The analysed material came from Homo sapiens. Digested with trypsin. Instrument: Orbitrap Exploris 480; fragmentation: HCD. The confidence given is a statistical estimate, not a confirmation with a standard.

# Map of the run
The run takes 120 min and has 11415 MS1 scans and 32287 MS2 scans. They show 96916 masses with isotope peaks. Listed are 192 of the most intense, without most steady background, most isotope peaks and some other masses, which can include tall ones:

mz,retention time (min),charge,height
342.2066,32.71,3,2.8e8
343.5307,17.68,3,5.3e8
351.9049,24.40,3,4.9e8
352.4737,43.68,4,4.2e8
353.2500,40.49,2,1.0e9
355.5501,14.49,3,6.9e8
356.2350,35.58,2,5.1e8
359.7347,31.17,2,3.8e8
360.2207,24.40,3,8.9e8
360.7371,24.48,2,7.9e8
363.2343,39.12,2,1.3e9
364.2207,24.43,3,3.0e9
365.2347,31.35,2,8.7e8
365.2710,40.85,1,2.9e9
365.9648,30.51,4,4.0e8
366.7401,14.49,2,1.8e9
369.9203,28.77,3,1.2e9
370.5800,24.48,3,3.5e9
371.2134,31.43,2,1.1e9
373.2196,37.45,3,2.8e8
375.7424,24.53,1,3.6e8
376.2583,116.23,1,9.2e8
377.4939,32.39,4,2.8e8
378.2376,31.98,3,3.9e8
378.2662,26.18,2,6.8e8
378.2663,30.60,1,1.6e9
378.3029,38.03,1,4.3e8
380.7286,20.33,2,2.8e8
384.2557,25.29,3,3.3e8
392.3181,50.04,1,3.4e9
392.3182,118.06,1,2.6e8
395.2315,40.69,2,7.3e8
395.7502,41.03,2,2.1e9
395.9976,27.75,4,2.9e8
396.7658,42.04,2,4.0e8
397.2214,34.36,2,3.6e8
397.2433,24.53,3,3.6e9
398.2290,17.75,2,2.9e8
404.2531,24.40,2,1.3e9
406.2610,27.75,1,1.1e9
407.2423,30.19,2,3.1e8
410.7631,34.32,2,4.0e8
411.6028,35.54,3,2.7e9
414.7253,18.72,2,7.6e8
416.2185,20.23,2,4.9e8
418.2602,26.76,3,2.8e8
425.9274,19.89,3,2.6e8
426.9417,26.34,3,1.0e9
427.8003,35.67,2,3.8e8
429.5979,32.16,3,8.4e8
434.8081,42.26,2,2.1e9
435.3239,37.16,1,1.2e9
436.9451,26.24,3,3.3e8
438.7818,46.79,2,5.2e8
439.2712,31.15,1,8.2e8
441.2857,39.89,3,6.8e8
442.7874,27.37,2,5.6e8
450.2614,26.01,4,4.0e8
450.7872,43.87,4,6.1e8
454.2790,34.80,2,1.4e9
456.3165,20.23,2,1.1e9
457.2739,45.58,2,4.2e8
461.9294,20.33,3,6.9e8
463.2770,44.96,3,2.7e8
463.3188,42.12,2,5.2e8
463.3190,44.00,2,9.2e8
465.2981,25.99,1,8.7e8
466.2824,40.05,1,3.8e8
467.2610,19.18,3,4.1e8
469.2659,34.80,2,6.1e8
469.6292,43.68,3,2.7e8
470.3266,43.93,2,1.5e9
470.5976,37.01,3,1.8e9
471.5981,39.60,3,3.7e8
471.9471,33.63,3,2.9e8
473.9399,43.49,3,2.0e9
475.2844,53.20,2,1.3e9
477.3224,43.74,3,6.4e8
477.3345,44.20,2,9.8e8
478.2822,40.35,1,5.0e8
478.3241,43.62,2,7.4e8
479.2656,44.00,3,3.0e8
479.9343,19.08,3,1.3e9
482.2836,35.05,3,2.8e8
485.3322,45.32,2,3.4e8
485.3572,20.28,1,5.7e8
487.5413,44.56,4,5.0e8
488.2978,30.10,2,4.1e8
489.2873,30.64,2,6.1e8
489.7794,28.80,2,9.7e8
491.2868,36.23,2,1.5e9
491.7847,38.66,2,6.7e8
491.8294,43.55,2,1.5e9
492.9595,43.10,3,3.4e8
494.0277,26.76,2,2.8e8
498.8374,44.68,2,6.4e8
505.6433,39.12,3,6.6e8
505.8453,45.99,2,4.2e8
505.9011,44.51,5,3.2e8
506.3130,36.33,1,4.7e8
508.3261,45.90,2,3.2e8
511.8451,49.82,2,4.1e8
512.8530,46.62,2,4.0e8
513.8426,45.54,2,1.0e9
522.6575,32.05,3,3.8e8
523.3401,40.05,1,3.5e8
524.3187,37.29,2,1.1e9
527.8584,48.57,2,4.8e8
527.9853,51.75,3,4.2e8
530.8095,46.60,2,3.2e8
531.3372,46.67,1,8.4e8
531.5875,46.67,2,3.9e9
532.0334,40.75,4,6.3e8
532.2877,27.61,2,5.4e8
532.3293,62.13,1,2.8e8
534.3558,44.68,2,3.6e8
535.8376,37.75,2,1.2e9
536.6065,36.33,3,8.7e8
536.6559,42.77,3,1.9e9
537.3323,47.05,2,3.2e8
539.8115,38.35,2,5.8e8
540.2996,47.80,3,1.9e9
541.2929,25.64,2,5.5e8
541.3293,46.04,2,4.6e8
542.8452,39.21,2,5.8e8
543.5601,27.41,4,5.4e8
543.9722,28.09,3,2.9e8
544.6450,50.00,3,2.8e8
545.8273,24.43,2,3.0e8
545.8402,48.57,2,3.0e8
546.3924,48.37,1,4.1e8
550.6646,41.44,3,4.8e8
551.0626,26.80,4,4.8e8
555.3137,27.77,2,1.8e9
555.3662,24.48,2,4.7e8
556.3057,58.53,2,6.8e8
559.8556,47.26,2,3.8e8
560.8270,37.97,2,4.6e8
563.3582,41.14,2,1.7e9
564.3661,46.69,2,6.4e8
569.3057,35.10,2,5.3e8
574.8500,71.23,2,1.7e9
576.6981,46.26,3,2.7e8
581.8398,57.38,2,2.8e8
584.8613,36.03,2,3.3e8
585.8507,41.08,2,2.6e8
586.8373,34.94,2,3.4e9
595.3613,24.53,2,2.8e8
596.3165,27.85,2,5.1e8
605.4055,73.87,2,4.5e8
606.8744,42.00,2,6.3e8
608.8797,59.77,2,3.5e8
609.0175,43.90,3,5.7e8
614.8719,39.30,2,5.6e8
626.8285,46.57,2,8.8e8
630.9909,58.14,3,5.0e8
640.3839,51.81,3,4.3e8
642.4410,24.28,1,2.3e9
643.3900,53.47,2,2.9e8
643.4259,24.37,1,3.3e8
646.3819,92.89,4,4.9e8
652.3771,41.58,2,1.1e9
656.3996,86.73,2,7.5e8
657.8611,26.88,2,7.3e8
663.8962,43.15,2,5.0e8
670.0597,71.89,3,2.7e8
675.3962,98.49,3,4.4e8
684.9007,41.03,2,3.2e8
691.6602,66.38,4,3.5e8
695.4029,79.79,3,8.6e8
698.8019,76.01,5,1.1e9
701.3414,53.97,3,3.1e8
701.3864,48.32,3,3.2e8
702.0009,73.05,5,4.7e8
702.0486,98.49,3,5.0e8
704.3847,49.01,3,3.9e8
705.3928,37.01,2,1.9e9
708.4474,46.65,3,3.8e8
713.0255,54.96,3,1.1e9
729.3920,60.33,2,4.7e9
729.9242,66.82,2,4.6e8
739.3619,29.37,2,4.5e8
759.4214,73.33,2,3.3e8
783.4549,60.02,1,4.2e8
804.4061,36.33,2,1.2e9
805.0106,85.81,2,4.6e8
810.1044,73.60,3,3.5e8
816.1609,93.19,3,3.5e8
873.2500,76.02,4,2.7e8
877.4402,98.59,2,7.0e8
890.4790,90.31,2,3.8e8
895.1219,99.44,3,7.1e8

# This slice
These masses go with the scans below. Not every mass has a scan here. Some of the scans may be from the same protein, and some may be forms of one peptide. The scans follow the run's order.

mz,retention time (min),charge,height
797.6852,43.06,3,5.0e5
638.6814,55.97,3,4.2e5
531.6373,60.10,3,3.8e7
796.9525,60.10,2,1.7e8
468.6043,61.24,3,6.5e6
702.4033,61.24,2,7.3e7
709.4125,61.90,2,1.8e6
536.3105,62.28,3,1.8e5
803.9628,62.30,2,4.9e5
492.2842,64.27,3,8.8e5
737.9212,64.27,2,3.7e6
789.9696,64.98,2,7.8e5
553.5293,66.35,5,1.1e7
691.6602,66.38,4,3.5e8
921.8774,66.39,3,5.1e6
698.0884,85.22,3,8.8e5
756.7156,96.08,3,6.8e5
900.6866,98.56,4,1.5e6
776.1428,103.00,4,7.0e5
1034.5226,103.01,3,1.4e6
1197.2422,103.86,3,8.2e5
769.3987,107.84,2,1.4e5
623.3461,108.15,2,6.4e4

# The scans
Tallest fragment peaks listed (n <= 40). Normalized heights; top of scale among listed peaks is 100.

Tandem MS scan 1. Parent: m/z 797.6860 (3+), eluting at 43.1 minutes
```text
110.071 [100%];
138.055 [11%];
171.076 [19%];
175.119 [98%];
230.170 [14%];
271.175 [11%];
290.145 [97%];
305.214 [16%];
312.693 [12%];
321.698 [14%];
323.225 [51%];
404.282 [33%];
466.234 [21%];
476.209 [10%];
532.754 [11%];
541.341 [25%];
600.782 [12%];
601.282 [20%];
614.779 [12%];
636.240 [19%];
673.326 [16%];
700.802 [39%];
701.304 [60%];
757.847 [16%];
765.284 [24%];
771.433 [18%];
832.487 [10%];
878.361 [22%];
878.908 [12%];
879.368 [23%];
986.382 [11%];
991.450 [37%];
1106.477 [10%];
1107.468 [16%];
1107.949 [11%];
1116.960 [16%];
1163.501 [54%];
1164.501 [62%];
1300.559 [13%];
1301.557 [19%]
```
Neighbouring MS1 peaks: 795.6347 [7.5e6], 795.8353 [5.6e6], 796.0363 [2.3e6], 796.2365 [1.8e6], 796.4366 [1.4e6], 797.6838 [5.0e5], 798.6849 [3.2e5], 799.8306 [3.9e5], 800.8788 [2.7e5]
Rank 1: [+304.2071]-VHTEC[+57.0215]C[+57.0215]HGDLLEC[+57.0215]ADDR
Conf.: 99%
Source protein: Albumin (ALB, P02768)
Identified fragments:
m/z 110.07: H immonium
m/z 175.12: y1+
m/z 271.18: b2++
m/z 290.15: y2+
m/z 305.21: intact tag
m/z 312.69: b3-H2O++
m/z 321.70: b3++
m/z 404.28: b1+
m/z 466.23: b5++
m/z 476.21: y4+
m/z 541.34: b2+
m/z 614.78: b7++
m/z 636.24: y5+
m/z 700.80: b9++
m/z 701.30: b9++ isotope
m/z 765.28: y6+
m/z 771.43: b4+
m/z 878.36: y7+
m/z 879.37: y7+ isotope
m/z 991.45: y8+
m/z 1106.48: y9+
m/z 1163.50: y10+
m/z 1164.50: y10+ isotope
m/z 1300.56: y11+
m/z 1301.56: y11+ isotope

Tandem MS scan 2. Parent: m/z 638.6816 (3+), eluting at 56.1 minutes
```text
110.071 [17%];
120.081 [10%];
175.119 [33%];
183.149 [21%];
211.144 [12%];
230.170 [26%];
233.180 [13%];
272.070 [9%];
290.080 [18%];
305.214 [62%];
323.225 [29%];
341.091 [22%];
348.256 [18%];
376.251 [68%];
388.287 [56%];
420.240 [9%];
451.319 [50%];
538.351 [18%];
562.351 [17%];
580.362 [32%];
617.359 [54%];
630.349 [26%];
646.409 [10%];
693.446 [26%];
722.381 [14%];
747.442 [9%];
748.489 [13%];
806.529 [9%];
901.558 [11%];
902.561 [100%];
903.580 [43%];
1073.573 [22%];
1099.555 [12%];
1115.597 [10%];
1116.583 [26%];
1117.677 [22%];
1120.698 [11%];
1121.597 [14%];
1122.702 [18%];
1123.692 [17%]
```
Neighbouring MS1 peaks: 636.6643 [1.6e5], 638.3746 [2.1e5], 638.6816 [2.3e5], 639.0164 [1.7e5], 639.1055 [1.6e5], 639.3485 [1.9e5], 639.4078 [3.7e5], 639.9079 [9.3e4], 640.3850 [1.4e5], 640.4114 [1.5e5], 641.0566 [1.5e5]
Rank 1: EC[+57.0215]C[+57.0215]EK[+304.2071]PLLEK[+304.2071]
Conf.: 99%
Source protein: Albumin (ALB, P02768)
Identified fragments:
m/z 272.07: b2-H2O+
m/z 290.08: b2+
m/z 305.21: intact tag
m/z 451.32: y1+
m/z 562.35: y2-H2O+
m/z 580.36: y2+
m/z 693.45: y3+
m/z 722.38: int C[+57.0215]EK[+304.2071]
m/z 806.53: y4+
m/z 903.58: y5+

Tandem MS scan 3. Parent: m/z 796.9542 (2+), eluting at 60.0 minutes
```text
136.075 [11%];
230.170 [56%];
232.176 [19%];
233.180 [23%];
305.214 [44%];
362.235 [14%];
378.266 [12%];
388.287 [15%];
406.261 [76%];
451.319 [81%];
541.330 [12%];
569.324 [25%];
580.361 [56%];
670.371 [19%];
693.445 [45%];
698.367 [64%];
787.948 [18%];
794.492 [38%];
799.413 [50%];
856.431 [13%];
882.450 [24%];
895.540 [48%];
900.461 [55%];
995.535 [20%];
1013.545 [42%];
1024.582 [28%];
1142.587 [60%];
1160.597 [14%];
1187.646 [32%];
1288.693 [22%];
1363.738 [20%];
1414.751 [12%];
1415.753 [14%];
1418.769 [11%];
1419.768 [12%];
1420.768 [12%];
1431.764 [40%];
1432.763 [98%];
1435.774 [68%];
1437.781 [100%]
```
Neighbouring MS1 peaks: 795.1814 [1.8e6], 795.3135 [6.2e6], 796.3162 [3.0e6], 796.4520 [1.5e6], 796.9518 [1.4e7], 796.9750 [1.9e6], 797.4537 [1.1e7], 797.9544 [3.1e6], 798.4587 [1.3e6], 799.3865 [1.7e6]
Rank 1: [+304.2071]-TYETTLEK[+304.2071]
Conf.: 99%
Source protein: Albumin (ALB, P02768)
Identified fragments:
m/z 136.08: Y immonium
m/z 305.21: intact tag
m/z 378.27: a1+
m/z 406.26: b1+
m/z 451.32: y1+
m/z 541.33: a2+
m/z 569.32: b2+
m/z 580.36: y2+
m/z 670.37: a3+
m/z 693.45: y3+
m/z 698.37: b3+
m/z 787.95: parent-H2O++
m/z 794.49: y4+
m/z 799.41: b4+
m/z 882.45: b5-H2O+
m/z 895.54: y5+
m/z 900.46: b5+
m/z 995.54: b6-H2O+
m/z 1013.55: b6+
m/z 1024.58: y6+
m/z 1142.59: b7+
m/z 1187.65: y7+

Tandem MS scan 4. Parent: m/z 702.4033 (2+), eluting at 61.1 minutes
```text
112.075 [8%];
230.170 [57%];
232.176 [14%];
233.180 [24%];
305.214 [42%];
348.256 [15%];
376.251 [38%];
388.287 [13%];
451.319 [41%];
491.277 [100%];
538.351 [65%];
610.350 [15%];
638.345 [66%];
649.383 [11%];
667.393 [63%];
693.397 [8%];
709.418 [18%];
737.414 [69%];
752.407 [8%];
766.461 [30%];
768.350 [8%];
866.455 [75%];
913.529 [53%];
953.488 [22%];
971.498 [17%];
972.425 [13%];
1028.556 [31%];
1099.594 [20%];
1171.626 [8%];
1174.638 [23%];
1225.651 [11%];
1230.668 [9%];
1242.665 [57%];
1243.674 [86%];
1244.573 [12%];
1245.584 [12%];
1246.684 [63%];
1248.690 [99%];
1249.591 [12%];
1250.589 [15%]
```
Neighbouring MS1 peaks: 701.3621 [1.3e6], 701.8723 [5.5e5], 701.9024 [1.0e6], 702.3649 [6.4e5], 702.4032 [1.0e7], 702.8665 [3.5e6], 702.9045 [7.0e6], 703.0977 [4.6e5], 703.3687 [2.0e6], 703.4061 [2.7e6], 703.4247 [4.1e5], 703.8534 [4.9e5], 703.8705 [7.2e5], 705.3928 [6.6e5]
Rank 1: [+304.2071]-ADFVESK[+304.2071]
Conf.: 99%
Source protein: Albumin (ALB, P02768)
Identified fragments:
m/z 305.21: intact tag
m/z 348.26: a1+
m/z 376.25: b1+
m/z 451.32: y1+
m/z 491.28: b2+
m/z 538.35: y2+
m/z 610.35: a3+
m/z 638.35: b3+
m/z 649.38: y3-H2O+
m/z 667.39: y3+
m/z 693.40: parent-H2O++
m/z 709.42: a4+
m/z 737.41: b4+
m/z 766.46: y4+
m/z 866.46: b5+
m/z 913.53: y5+
m/z 953.49: b6+
m/z 1028.56: y6+

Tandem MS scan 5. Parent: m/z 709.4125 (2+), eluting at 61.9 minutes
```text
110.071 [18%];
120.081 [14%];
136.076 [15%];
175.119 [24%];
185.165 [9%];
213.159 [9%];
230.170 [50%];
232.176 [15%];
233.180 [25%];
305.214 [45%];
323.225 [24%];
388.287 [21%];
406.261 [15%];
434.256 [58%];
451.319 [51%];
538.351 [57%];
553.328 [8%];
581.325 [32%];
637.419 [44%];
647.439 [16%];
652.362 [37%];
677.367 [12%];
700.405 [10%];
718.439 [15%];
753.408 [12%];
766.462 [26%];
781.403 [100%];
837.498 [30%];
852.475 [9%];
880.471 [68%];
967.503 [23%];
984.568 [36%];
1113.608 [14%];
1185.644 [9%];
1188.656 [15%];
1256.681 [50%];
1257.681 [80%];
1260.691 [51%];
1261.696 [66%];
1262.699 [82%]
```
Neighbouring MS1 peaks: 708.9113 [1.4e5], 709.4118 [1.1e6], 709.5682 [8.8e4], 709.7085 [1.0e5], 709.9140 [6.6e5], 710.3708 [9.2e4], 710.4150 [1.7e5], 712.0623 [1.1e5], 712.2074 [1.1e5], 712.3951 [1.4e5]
Rank 1: [+304.2071]-EFAEVSK[+304.2071]
Conf.: 99%
Source protein: Albumin (ALB, P02768)
Identified fragments:
m/z 120.08: F immonium
m/z 305.21: intact tag
m/z 406.26: a1+
m/z 434.26: b1+
m/z 451.32: y1+
m/z 538.35: y2+
m/z 553.33: a2+
m/z 581.33: b2+
m/z 637.42: y3+
m/z 652.36: b3+
m/z 700.41: parent-H2O++
m/z 753.41: a4+
m/z 766.46: y4+
m/z 781.40: b4+
m/z 837.50: y5+
m/z 852.48: a5+
m/z 880.47: b5+
m/z 967.50: b6+
m/z 984.57: y6+

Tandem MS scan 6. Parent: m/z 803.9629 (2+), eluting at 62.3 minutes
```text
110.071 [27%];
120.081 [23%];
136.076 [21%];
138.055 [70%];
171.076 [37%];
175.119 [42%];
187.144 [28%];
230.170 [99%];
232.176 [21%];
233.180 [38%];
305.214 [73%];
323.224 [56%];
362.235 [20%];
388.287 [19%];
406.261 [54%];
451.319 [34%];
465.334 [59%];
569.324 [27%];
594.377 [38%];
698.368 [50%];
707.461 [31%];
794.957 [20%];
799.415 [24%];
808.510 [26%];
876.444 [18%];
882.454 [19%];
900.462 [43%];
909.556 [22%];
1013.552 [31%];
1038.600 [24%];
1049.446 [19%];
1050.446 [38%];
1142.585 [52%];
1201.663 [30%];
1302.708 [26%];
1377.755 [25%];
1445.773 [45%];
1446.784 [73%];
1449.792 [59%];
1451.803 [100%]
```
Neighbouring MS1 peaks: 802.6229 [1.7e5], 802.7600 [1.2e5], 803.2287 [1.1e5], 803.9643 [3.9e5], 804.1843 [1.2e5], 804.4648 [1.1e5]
Against scan 3, the neutral mass is about 14.02 Da heavier. Recurring here: that scan's b1+, b2+, b3+, b4+, b5+, b6+ and y1+. Shifted by that mass: scan 3's y2+ to 594.38, y3+ to 707.46, y4+ to 808.51, y5+ to 909.56, y6+ to 1038.60.
Rank 1: [+304.2071]-TYETTLE[+14.0157]K[+304.2071]
Conf.: 90%
Source protein: Albumin (ALB, P02768)
Identified fragments:
m/z 136.08: Y immonium
m/z 305.21: intact tag
m/z 406.26: b1+
m/z 451.32: y1+
m/z 569.32: b2+
m/z 594.38: y2+
m/z 698.37: b3+
m/z 707.46: y3+
m/z 794.96: parent-H2O++
m/z 799.42: b4+
m/z 808.51: y4+
m/z 882.45: b5-H2O+
m/z 900.46: b5+
m/z 909.56: y5+
m/z 1013.55: b6+
m/z 1038.60: y6+
m/z 1201.66: y7+

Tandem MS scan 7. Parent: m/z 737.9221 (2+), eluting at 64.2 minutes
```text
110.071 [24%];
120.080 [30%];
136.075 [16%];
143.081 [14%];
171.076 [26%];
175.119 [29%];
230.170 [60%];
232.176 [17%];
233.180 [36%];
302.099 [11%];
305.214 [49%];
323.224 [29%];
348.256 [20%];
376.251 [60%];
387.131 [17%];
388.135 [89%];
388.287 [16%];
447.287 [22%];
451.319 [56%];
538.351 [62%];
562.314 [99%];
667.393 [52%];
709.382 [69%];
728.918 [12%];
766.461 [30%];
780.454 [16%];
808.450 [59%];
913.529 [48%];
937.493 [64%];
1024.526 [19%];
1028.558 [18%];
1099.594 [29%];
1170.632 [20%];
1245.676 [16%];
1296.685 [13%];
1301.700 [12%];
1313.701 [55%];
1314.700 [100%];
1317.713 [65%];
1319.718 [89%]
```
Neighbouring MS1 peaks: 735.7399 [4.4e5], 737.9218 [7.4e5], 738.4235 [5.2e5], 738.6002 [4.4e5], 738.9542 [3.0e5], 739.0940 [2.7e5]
Relative to scan 4, the neutral mass is about 71.04 Da heavier. Shared peaks include scan 4's b1+, y1+, y2+, y3+, y4+, y5+ and y6+. Shifted by that mass: that scan's b2+ to 562.31 (b3+ here), b3+ to 709.38 (b4+ here), b4+ to 808.45 (b5+ here), b5+ to 937.49 (b6+ here), b6+ to 1024.53 (b7+ here).
Rank 1: [+304.2071]-AADFVESK[+304.2071]
Conf.: 99%
Source protein: Albumin (ALB, P02768)
Identified fragments:
m/z 120.08: F immonium
m/z 305.21: intact tag
m/z 348.26: a1+
m/z 376.25: b1+
m/z 447.29: b2+
m/z 451.32: y1+
m/z 538.35: y2+
m/z 562.31: b3+
m/z 667.39: y3+
m/z 709.38: b4+
m/z 728.92: parent-H2O++
m/z 766.46: y4+
m/z 780.45: a5+
m/z 808.45: b5+
m/z 913.53: y5+
m/z 937.49: b6+
m/z 1024.53: b7+
m/z 1028.56: y6+
m/z 1099.59: y7+

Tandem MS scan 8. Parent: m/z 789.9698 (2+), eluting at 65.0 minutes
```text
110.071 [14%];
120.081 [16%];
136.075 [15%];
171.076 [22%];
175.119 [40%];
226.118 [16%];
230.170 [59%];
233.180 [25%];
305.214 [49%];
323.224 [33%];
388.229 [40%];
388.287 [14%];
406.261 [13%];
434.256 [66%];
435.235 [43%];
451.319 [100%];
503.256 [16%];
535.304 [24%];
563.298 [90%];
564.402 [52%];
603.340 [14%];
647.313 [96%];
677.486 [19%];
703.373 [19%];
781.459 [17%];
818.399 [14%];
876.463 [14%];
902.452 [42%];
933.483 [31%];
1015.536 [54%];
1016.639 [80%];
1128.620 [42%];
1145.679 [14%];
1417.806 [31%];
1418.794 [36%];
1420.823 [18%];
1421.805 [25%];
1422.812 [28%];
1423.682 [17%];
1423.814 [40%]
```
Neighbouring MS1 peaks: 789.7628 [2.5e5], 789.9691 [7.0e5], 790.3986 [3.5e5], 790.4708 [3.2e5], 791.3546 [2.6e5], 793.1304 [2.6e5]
Rank 1: [+304.2071]-EEPQNLIK[+304.2071]
Conf.: 98%
Source protein: Albumin (ALB, P02768)
Identified fragments:
m/z 226.12: int PQ
m/z 305.21: intact tag
m/z 406.26: a1+
m/z 434.26: b1+
m/z 451.32: y1+
m/z 535.30: a2+
m/z 563.30: b2+
m/z 564.40: y2+
m/z 677.49: y3+
m/z 781.46: parent-NH3++
m/z 902.45: b5+
m/z 1015.54: b6+
m/z 1016.64: y6+
m/z 1128.62: b7+
m/z 1145.68: y7+

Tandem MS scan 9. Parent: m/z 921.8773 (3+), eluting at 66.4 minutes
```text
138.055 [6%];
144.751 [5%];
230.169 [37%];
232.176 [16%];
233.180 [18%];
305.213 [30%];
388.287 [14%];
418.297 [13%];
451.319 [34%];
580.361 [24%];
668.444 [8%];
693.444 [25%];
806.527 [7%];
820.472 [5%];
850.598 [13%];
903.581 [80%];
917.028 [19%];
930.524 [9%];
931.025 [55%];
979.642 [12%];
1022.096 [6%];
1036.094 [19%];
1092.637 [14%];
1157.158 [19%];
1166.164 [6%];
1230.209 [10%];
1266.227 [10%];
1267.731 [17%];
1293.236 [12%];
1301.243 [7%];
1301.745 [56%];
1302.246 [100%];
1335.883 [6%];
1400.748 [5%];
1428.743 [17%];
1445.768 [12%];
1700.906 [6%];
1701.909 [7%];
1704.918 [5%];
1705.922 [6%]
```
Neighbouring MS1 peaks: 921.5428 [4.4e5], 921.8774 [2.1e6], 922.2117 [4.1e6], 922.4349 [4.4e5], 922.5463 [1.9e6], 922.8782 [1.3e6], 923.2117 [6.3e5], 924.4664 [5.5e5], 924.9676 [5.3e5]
Relative to scan 2, this peptide measures about 849.59 Da heavier. The peaks in common include scan 2's y1+, y2+, y3+, y4+ and y5+.
Rank 1: [+304.2071]-LK[+304.2071]EC[+57.0215]C[+57.0215]EK[+304.2071]PLLEK[+304.2071]
Conf.: 99%
Source protein: Albumin (ALB, P02768)
Identified fragments:
m/z 305.21: intact tag
m/z 418.30: b1+
m/z 451.32: y1+
m/z 580.36: y2+
m/z 668.44: y6++
m/z 693.44: y3+
m/z 806.53: y4+
m/z 850.60: b2+
m/z 903.58: y5+
m/z 931.03: b7++
m/z 979.64: b3+
m/z 1036.09: b9++
m/z 1092.64: b10++
m/z 1157.16: b11++
m/z 1335.88: y6+
m/z 1400.75: a6+
m/z 1428.74: b6+

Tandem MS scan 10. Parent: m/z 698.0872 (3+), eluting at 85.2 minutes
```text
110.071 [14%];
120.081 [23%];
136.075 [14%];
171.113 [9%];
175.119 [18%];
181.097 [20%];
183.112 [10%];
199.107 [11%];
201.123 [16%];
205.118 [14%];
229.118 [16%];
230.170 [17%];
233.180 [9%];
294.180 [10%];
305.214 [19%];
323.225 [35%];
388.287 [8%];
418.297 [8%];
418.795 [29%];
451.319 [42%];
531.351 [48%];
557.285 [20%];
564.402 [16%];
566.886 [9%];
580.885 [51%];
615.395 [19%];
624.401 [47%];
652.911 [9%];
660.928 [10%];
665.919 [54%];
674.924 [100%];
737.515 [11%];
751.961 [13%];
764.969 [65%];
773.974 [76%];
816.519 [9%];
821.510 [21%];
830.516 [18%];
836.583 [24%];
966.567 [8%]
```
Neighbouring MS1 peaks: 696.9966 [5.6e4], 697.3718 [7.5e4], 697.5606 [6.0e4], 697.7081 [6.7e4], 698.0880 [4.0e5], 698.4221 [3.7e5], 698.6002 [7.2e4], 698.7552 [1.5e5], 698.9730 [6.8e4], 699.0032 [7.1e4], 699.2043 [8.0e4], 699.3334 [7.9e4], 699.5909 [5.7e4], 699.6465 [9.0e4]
Rank 1: [+304.2071]-K[+304.2071]VPQVSTPTLVEVS
Conf.: 99%
Source protein: Albumin (ALB, P02768)
Identified fragments:
m/z 171.11: int TP-CO
m/z 181.10: int TP-H2O
m/z 199.11: int TP
m/z 201.12: int VE-CO
m/z 205.12: y2+
m/z 229.12: int VE
m/z 305.21: intact tag
m/z 418.80: b2++
m/z 531.35: b4++
m/z 580.89: b5++
m/z 615.40: b6-H2O++
m/z 624.40: b6++
m/z 665.92: b7-H2O++
m/z 674.92: b7++
m/z 737.52: b1+
m/z 764.97: b9-H2O++
m/z 773.97: b9++
m/z 821.51: b10-H2O++
m/z 830.52: b10++
m/z 836.58: b2+

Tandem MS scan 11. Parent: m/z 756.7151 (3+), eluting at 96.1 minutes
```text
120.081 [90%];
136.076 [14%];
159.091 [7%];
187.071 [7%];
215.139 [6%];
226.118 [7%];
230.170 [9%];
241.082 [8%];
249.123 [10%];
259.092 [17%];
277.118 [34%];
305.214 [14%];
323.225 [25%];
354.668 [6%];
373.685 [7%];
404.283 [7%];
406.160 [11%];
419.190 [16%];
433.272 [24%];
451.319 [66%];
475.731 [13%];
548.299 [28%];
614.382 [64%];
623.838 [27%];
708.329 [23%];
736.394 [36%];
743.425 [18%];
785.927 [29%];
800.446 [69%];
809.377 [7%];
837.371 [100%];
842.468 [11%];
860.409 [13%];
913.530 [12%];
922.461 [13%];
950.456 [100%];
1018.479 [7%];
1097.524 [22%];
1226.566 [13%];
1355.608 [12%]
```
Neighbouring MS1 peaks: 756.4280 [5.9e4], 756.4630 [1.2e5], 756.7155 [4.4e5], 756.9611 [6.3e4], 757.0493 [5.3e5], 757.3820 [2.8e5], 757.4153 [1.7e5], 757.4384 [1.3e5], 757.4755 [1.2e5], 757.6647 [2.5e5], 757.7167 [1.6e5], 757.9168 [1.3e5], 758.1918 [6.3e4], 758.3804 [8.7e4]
Rank 1: [+304.2071]-QN[+0.9840]C[+57.0215]ELFEQ[+0.9840]LGEYK[+304.2071]
Conf.: 98%
Source protein: Albumin (ALB, P02768)
Identified fragments:
m/z 120.08: F immonium
m/z 136.08: Y immonium
m/z 187.07: int GE
m/z 241.08: int EQ[+0.9840]-H2O
m/z 249.12: int FE-CO
m/z 259.09: int EQ[+0.9840]
m/z 277.12: int FE
m/z 305.21: intact tag
m/z 406.16: int FEQ[+0.9840]
m/z 433.27: b1+
m/z 451.32: y1+
m/z 548.30: b2+
m/z 614.38: y2+
m/z 708.33: b3+
m/z 743.43: y3+
m/z 800.45: y4+
m/z 809.38: a4+
m/z 837.37: b4+
m/z 913.53: y5+
m/z 922.46: a5+
m/z 950.46: b5+
m/z 1097.52: b6+
m/z 1226.57: b7+
m/z 1355.61: b8+

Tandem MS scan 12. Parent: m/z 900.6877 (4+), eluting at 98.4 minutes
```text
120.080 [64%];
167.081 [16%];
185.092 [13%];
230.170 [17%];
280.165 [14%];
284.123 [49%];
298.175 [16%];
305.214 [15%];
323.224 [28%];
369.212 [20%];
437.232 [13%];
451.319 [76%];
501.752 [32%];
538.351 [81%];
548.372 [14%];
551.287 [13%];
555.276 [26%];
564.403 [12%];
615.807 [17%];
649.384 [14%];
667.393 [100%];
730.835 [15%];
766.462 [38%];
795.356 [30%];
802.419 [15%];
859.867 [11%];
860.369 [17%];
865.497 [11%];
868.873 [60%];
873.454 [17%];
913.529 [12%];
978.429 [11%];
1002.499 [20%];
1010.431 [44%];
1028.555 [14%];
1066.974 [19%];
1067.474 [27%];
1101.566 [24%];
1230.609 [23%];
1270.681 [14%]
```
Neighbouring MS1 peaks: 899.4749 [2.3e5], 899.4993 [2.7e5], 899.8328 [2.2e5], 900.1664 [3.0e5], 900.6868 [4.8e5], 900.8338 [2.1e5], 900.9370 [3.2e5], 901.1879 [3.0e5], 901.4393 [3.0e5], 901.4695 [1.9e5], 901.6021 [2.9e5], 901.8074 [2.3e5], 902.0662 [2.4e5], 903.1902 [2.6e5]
Compared with scan 7, this peptide measures about 2124.89 Da heavier. The peaks in common include that scan's y1+, y2+, y3+, y4+, y5+ and y6+.
Rank 1: [+304.2071]-SHC[+57.0215]IAEVEN[+0.9840]DEM[+15.9949]PADLPSLAADFVESK[+304.2071]
Conf.: 90%
Source protein: Albumin (ALB, P02768)
Identified fragments:
m/z 120.08: F immonium
m/z 167.08: int PS-H2O
m/z 185.09: int PS
m/z 280.17: int LPS-H2O
m/z 284.12: int PAD
m/z 298.18: int LPS
m/z 305.21: intact tag
m/z 369.21: int PSLA
m/z 437.23: b5++
m/z 451.32: y1+
m/z 501.75: b6++
m/z 538.35: y2+
m/z 551.29: b7++
m/z 555.28: int PSLAAD
m/z 615.81: b8++
m/z 649.38: y3-H2O+
m/z 667.39: y3+
m/z 730.84: b10++
m/z 766.46: y4+
m/z 795.36: b11++
m/z 802.42: b4+
m/z 859.87: b12-H2O++
m/z 860.37: b12-H2O++ isotope
m/z 868.87: b12++
m/z 873.45: b5+
m/z 913.53: y5+
m/z 1002.50: b6+
m/z 1010.43: b15++
m/z 1028.56: y6+
m/z 1066.97: b16++
m/z 1067.47: b16++ isotope
m/z 1101.57: b7+
m/z 1230.61: b8+

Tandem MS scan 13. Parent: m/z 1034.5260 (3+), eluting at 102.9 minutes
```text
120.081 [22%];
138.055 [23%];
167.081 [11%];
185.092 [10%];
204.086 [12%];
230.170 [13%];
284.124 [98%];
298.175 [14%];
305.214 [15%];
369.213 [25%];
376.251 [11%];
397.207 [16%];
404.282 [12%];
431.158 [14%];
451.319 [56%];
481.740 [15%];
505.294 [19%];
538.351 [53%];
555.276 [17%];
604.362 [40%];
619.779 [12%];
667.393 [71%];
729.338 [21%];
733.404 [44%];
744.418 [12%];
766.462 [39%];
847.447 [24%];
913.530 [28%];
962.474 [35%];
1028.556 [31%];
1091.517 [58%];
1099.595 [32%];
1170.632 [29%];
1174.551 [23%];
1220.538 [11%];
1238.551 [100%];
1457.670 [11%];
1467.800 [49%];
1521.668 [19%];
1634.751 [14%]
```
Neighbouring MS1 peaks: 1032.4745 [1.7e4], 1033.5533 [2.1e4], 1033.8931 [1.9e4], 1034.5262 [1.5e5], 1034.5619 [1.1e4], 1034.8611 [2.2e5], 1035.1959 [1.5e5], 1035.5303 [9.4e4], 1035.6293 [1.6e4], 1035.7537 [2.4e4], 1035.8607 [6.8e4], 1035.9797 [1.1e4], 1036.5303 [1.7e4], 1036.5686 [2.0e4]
Against scan 12, this peptide measures about 498.17 Da lighter. The peaks in common include scan 12's y1+, y2+, y3+, y4+, y5+ and y6+.
Rank 1: [+304.2071]-AEVENDEM[+15.9949]PADLPSLAADFVESK[+304.2071]
Conf.: 90%
Source protein: Albumin (ALB, P02768)
Identified fragments:
m/z 120.08: F immonium
m/z 167.08: int PS-H2O
m/z 185.09: int PS
m/z 284.12: int PAD
m/z 298.18: int LPS
m/z 305.21: intact tag
m/z 369.21: int PSLA
m/z 376.25: b1+
m/z 397.21: int PADL
m/z 431.16: int M[+15.9949]PAD
m/z 451.32: y1+
m/z 505.29: b2+
m/z 538.35: y2+
m/z 555.28: int PSLAAD
m/z 604.36: b3+
m/z 667.39: y3+
m/z 733.40: b4+
m/z 766.46: y4+
m/z 847.45: b5+
m/z 913.53: y5+
m/z 962.47: b6+
m/z 1028.56: y6+
m/z 1091.52: b7+
m/z 1099.60: y7+
m/z 1170.63: y8+
m/z 1174.55: b8-CH4SO+
m/z 1220.54: b8-H2O+
m/z 1238.55: b8+
m/z 1457.67: b11-CH4SO+
m/z 1467.80: y11+
m/z 1521.67: b11+
m/z 1634.75: b12+

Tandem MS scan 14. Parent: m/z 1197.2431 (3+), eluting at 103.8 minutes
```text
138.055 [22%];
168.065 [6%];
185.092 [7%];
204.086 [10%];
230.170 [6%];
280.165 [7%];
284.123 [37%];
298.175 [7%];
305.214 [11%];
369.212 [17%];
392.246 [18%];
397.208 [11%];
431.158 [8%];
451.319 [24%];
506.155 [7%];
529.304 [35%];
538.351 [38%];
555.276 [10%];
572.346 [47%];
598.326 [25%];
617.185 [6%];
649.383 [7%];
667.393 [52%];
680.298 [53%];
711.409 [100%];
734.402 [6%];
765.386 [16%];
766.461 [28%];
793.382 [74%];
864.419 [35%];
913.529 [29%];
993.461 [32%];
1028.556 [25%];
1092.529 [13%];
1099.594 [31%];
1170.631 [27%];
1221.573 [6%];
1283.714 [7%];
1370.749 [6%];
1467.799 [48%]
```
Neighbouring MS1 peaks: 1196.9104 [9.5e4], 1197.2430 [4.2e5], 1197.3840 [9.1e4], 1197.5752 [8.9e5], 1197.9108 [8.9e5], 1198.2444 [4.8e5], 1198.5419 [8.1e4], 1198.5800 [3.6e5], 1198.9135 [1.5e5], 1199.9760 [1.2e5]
Relative to scan 12, this peptide measures about 10.01 Da lighter. Recurring here: that scan's y1+, y2+, y3+, y4+, y5+ and y6+.
Rank 1: [+304.2071]-SHC[+47.9847]IAEVENDEM[+15.9949]PADLPSLAADFVESK[+304.2071]
Conf.: 75%
Could also be: [+304.2071]-SHC[+47.9847]IAEVENDEMP[+15.9949]ADLPSLAADFVESK[+304.2071] - 15%
Localization is not certain.
Source protein: Albumin (ALB, P02768)
Identified fragments, taking the likeliest candidate:
m/z 185.09: int PS
m/z 280.17: int LPS-H2O
m/z 284.12: int PAD
m/z 298.18: int LPS
m/z 305.21: intact tag
m/z 369.21: int PSLA
m/z 392.25: b1+
m/z 397.21: int PADL
m/z 431.16: int M[+15.9949]PAD
m/z 451.32: y1+
m/z 506.16: int NDEM[+15.9949]
m/z 529.30: b2+
m/z 538.35: y2+
m/z 555.28: int PSLAAD
m/z 649.38: y3-H2O+
m/z 667.39: y3+
m/z 680.30: b3+
m/z 734.40: y11++
m/z 765.39: a4+
m/z 766.46: y4+
m/z 793.38: b4+
m/z 864.42: b5+
m/z 913.53: y5+
m/z 993.46: b6+
m/z 1028.56: y6+
m/z 1092.53: b7+
m/z 1099.59: y7+
m/z 1170.63: y8+
m/z 1221.57: b8+
m/z 1283.71: y9+
m/z 1370.75: y10+
m/z 1467.80: y11+

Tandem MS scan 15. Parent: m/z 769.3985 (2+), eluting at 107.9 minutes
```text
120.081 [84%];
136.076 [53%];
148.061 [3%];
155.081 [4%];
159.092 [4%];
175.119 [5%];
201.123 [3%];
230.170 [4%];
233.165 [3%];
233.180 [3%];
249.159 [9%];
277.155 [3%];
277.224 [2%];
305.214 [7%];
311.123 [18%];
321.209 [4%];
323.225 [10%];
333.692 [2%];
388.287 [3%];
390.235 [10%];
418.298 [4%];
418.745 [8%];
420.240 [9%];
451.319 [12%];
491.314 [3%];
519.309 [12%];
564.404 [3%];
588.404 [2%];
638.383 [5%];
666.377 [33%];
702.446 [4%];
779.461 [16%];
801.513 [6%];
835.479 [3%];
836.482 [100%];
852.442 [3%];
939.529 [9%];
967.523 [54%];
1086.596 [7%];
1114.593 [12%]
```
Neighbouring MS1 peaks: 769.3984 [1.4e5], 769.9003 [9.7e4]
Rank 1: [+304.2071]-DVFLGMFLYE
Conf.: 99%
Source protein: Albumin (ALB, P02768)
Identified fragments:
m/z 120.08: F immonium
m/z 136.08: Y immonium
m/z 148.06: y1+
m/z 249.16: int LY-CO
m/z 277.16: int LY
m/z 305.21: intact tag
m/z 311.12: y2+
m/z 420.24: b1+
m/z 491.31: a2+
m/z 519.31: b2+
m/z 638.38: a3+
m/z 666.38: b3+
m/z 779.46: b4+
m/z 836.48: b5+
m/z 939.53: a6+
m/z 967.52: b6+
m/z 1086.60: a7+
m/z 1114.59: b7+

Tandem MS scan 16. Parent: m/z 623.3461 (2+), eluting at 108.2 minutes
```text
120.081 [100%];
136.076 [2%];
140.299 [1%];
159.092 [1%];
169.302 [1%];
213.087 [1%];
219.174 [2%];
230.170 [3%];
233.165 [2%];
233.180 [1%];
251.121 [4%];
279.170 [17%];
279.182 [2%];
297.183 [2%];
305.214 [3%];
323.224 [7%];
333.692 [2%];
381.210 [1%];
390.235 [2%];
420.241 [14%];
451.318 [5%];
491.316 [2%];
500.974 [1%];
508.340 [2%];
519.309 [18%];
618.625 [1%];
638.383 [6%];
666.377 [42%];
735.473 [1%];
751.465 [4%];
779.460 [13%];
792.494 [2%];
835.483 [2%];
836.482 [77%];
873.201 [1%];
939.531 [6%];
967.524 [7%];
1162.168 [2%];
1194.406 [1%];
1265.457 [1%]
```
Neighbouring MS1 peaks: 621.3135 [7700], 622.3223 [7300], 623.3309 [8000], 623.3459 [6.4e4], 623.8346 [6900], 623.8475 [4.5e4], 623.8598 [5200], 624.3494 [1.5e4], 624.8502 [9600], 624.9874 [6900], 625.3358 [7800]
Compared with scan 15, the neutral mass is about 292.10 Da lighter. Shared peaks include scan 15's b1+, b2+, b3+, b4+, b5+ and b6+.
Rank 1: [+304.2071]-DVFLGMFL
Conf.: 99%
Source protein: Albumin (ALB, P02768)
Identified fragments:
m/z 120.08: F immonium
m/z 279.17: y2+
m/z 305.21: intact tag
m/z 420.24: b1+
m/z 491.32: a2+
m/z 519.31: b2+
m/z 638.38: a3+
m/z 666.38: b3+
m/z 751.47: a4+
m/z 779.46: b4+
m/z 836.48: b5+
m/z 939.53: a6+
m/z 967.52: b6+

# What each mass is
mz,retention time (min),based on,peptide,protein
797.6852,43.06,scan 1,[+304.2071]-VHTEC[+57.0215]C[+57.0215]HGDLLEC[+57.0215]ADDR,ALB
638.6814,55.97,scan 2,EC[+57.0215]C[+57.0215]EK[+304.2071]PLLEK[+304.2071],ALB
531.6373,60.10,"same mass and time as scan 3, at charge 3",[+304.2071]-TYETTLEK[+304.2071],ALB
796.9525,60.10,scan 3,[+304.2071]-TYETTLEK[+304.2071],ALB
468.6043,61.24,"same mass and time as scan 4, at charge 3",[+304.2071]-ADFVESK[+304.2071],ALB
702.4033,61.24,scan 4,[+304.2071]-ADFVESK[+304.2071],ALB
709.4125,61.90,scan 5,[+304.2071]-EFAEVSK[+304.2071],ALB
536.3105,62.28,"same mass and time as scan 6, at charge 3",[+304.2071]-TYETTLE[+14.0157]K[+304.2071],ALB
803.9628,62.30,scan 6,[+304.2071]-TYETTLE[+14.0157]K[+304.2071],ALB
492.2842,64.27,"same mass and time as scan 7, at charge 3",[+304.2071]-AADFVESK[+304.2071],ALB
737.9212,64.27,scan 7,[+304.2071]-AADFVESK[+304.2071],ALB
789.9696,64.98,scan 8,[+304.2071]-EEPQNLIK[+304.2071],ALB
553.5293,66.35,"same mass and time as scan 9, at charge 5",[+304.2071]-LK[+304.2071]EC[+57.0215]C[+57.0215]EK[+304.2071]PLLEK[+304.2071],ALB
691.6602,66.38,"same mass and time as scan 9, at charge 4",[+304.2071]-LK[+304.2071]EC[+57.0215]C[+57.0215]EK[+304.2071]PLLEK[+304.2071],ALB
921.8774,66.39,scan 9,[+304.2071]-LK[+304.2071]EC[+57.0215]C[+57.0215]EK[+304.2071]PLLEK[+304.2071],ALB
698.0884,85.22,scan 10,[+304.2071]-K[+304.2071]VPQVSTPTLVEVS,ALB
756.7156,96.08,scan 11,[+304.2071]-QN[+0.9840]C[+57.0215]ELFEQ[+0.9840]LGEYK[+304.2071],ALB
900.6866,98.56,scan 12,[+304.2071]-SHC[+57.0215]IAEVEN[+0.9840]DEM[+15.9949]PADLPSLAADFVESK[+304.2071],ALB
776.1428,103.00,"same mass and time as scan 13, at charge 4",[+304.2071]-AEVENDEM[+15.9949]PADLPSLAADFVESK[+304.2071],ALB
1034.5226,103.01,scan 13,[+304.2071]-AEVENDEM[+15.9949]PADLPSLAADFVESK[+304.2071],ALB
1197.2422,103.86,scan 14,[+304.2071]-SHC[+47.9847]IAEVENDEM[+15.9949]PADLPSLAADFVESK[+304.2071] (site uncertain),ALB
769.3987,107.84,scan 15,[+304.2071]-DVFLGMFLYE,ALB
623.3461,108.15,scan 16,[+304.2071]-DVFLGMFL,ALB

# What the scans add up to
- Scans 1, 2, 3, 4, 5, 6, 7, 8, 9, 10, 11, 12, 13, 14, 15 and 16: 14 peptides of Albumin (ALB, P02768). These scans cover residues 251-257, 265-281, 299-337, 348-357, 376-383, 406-426 and 438-451 of its 609 residues.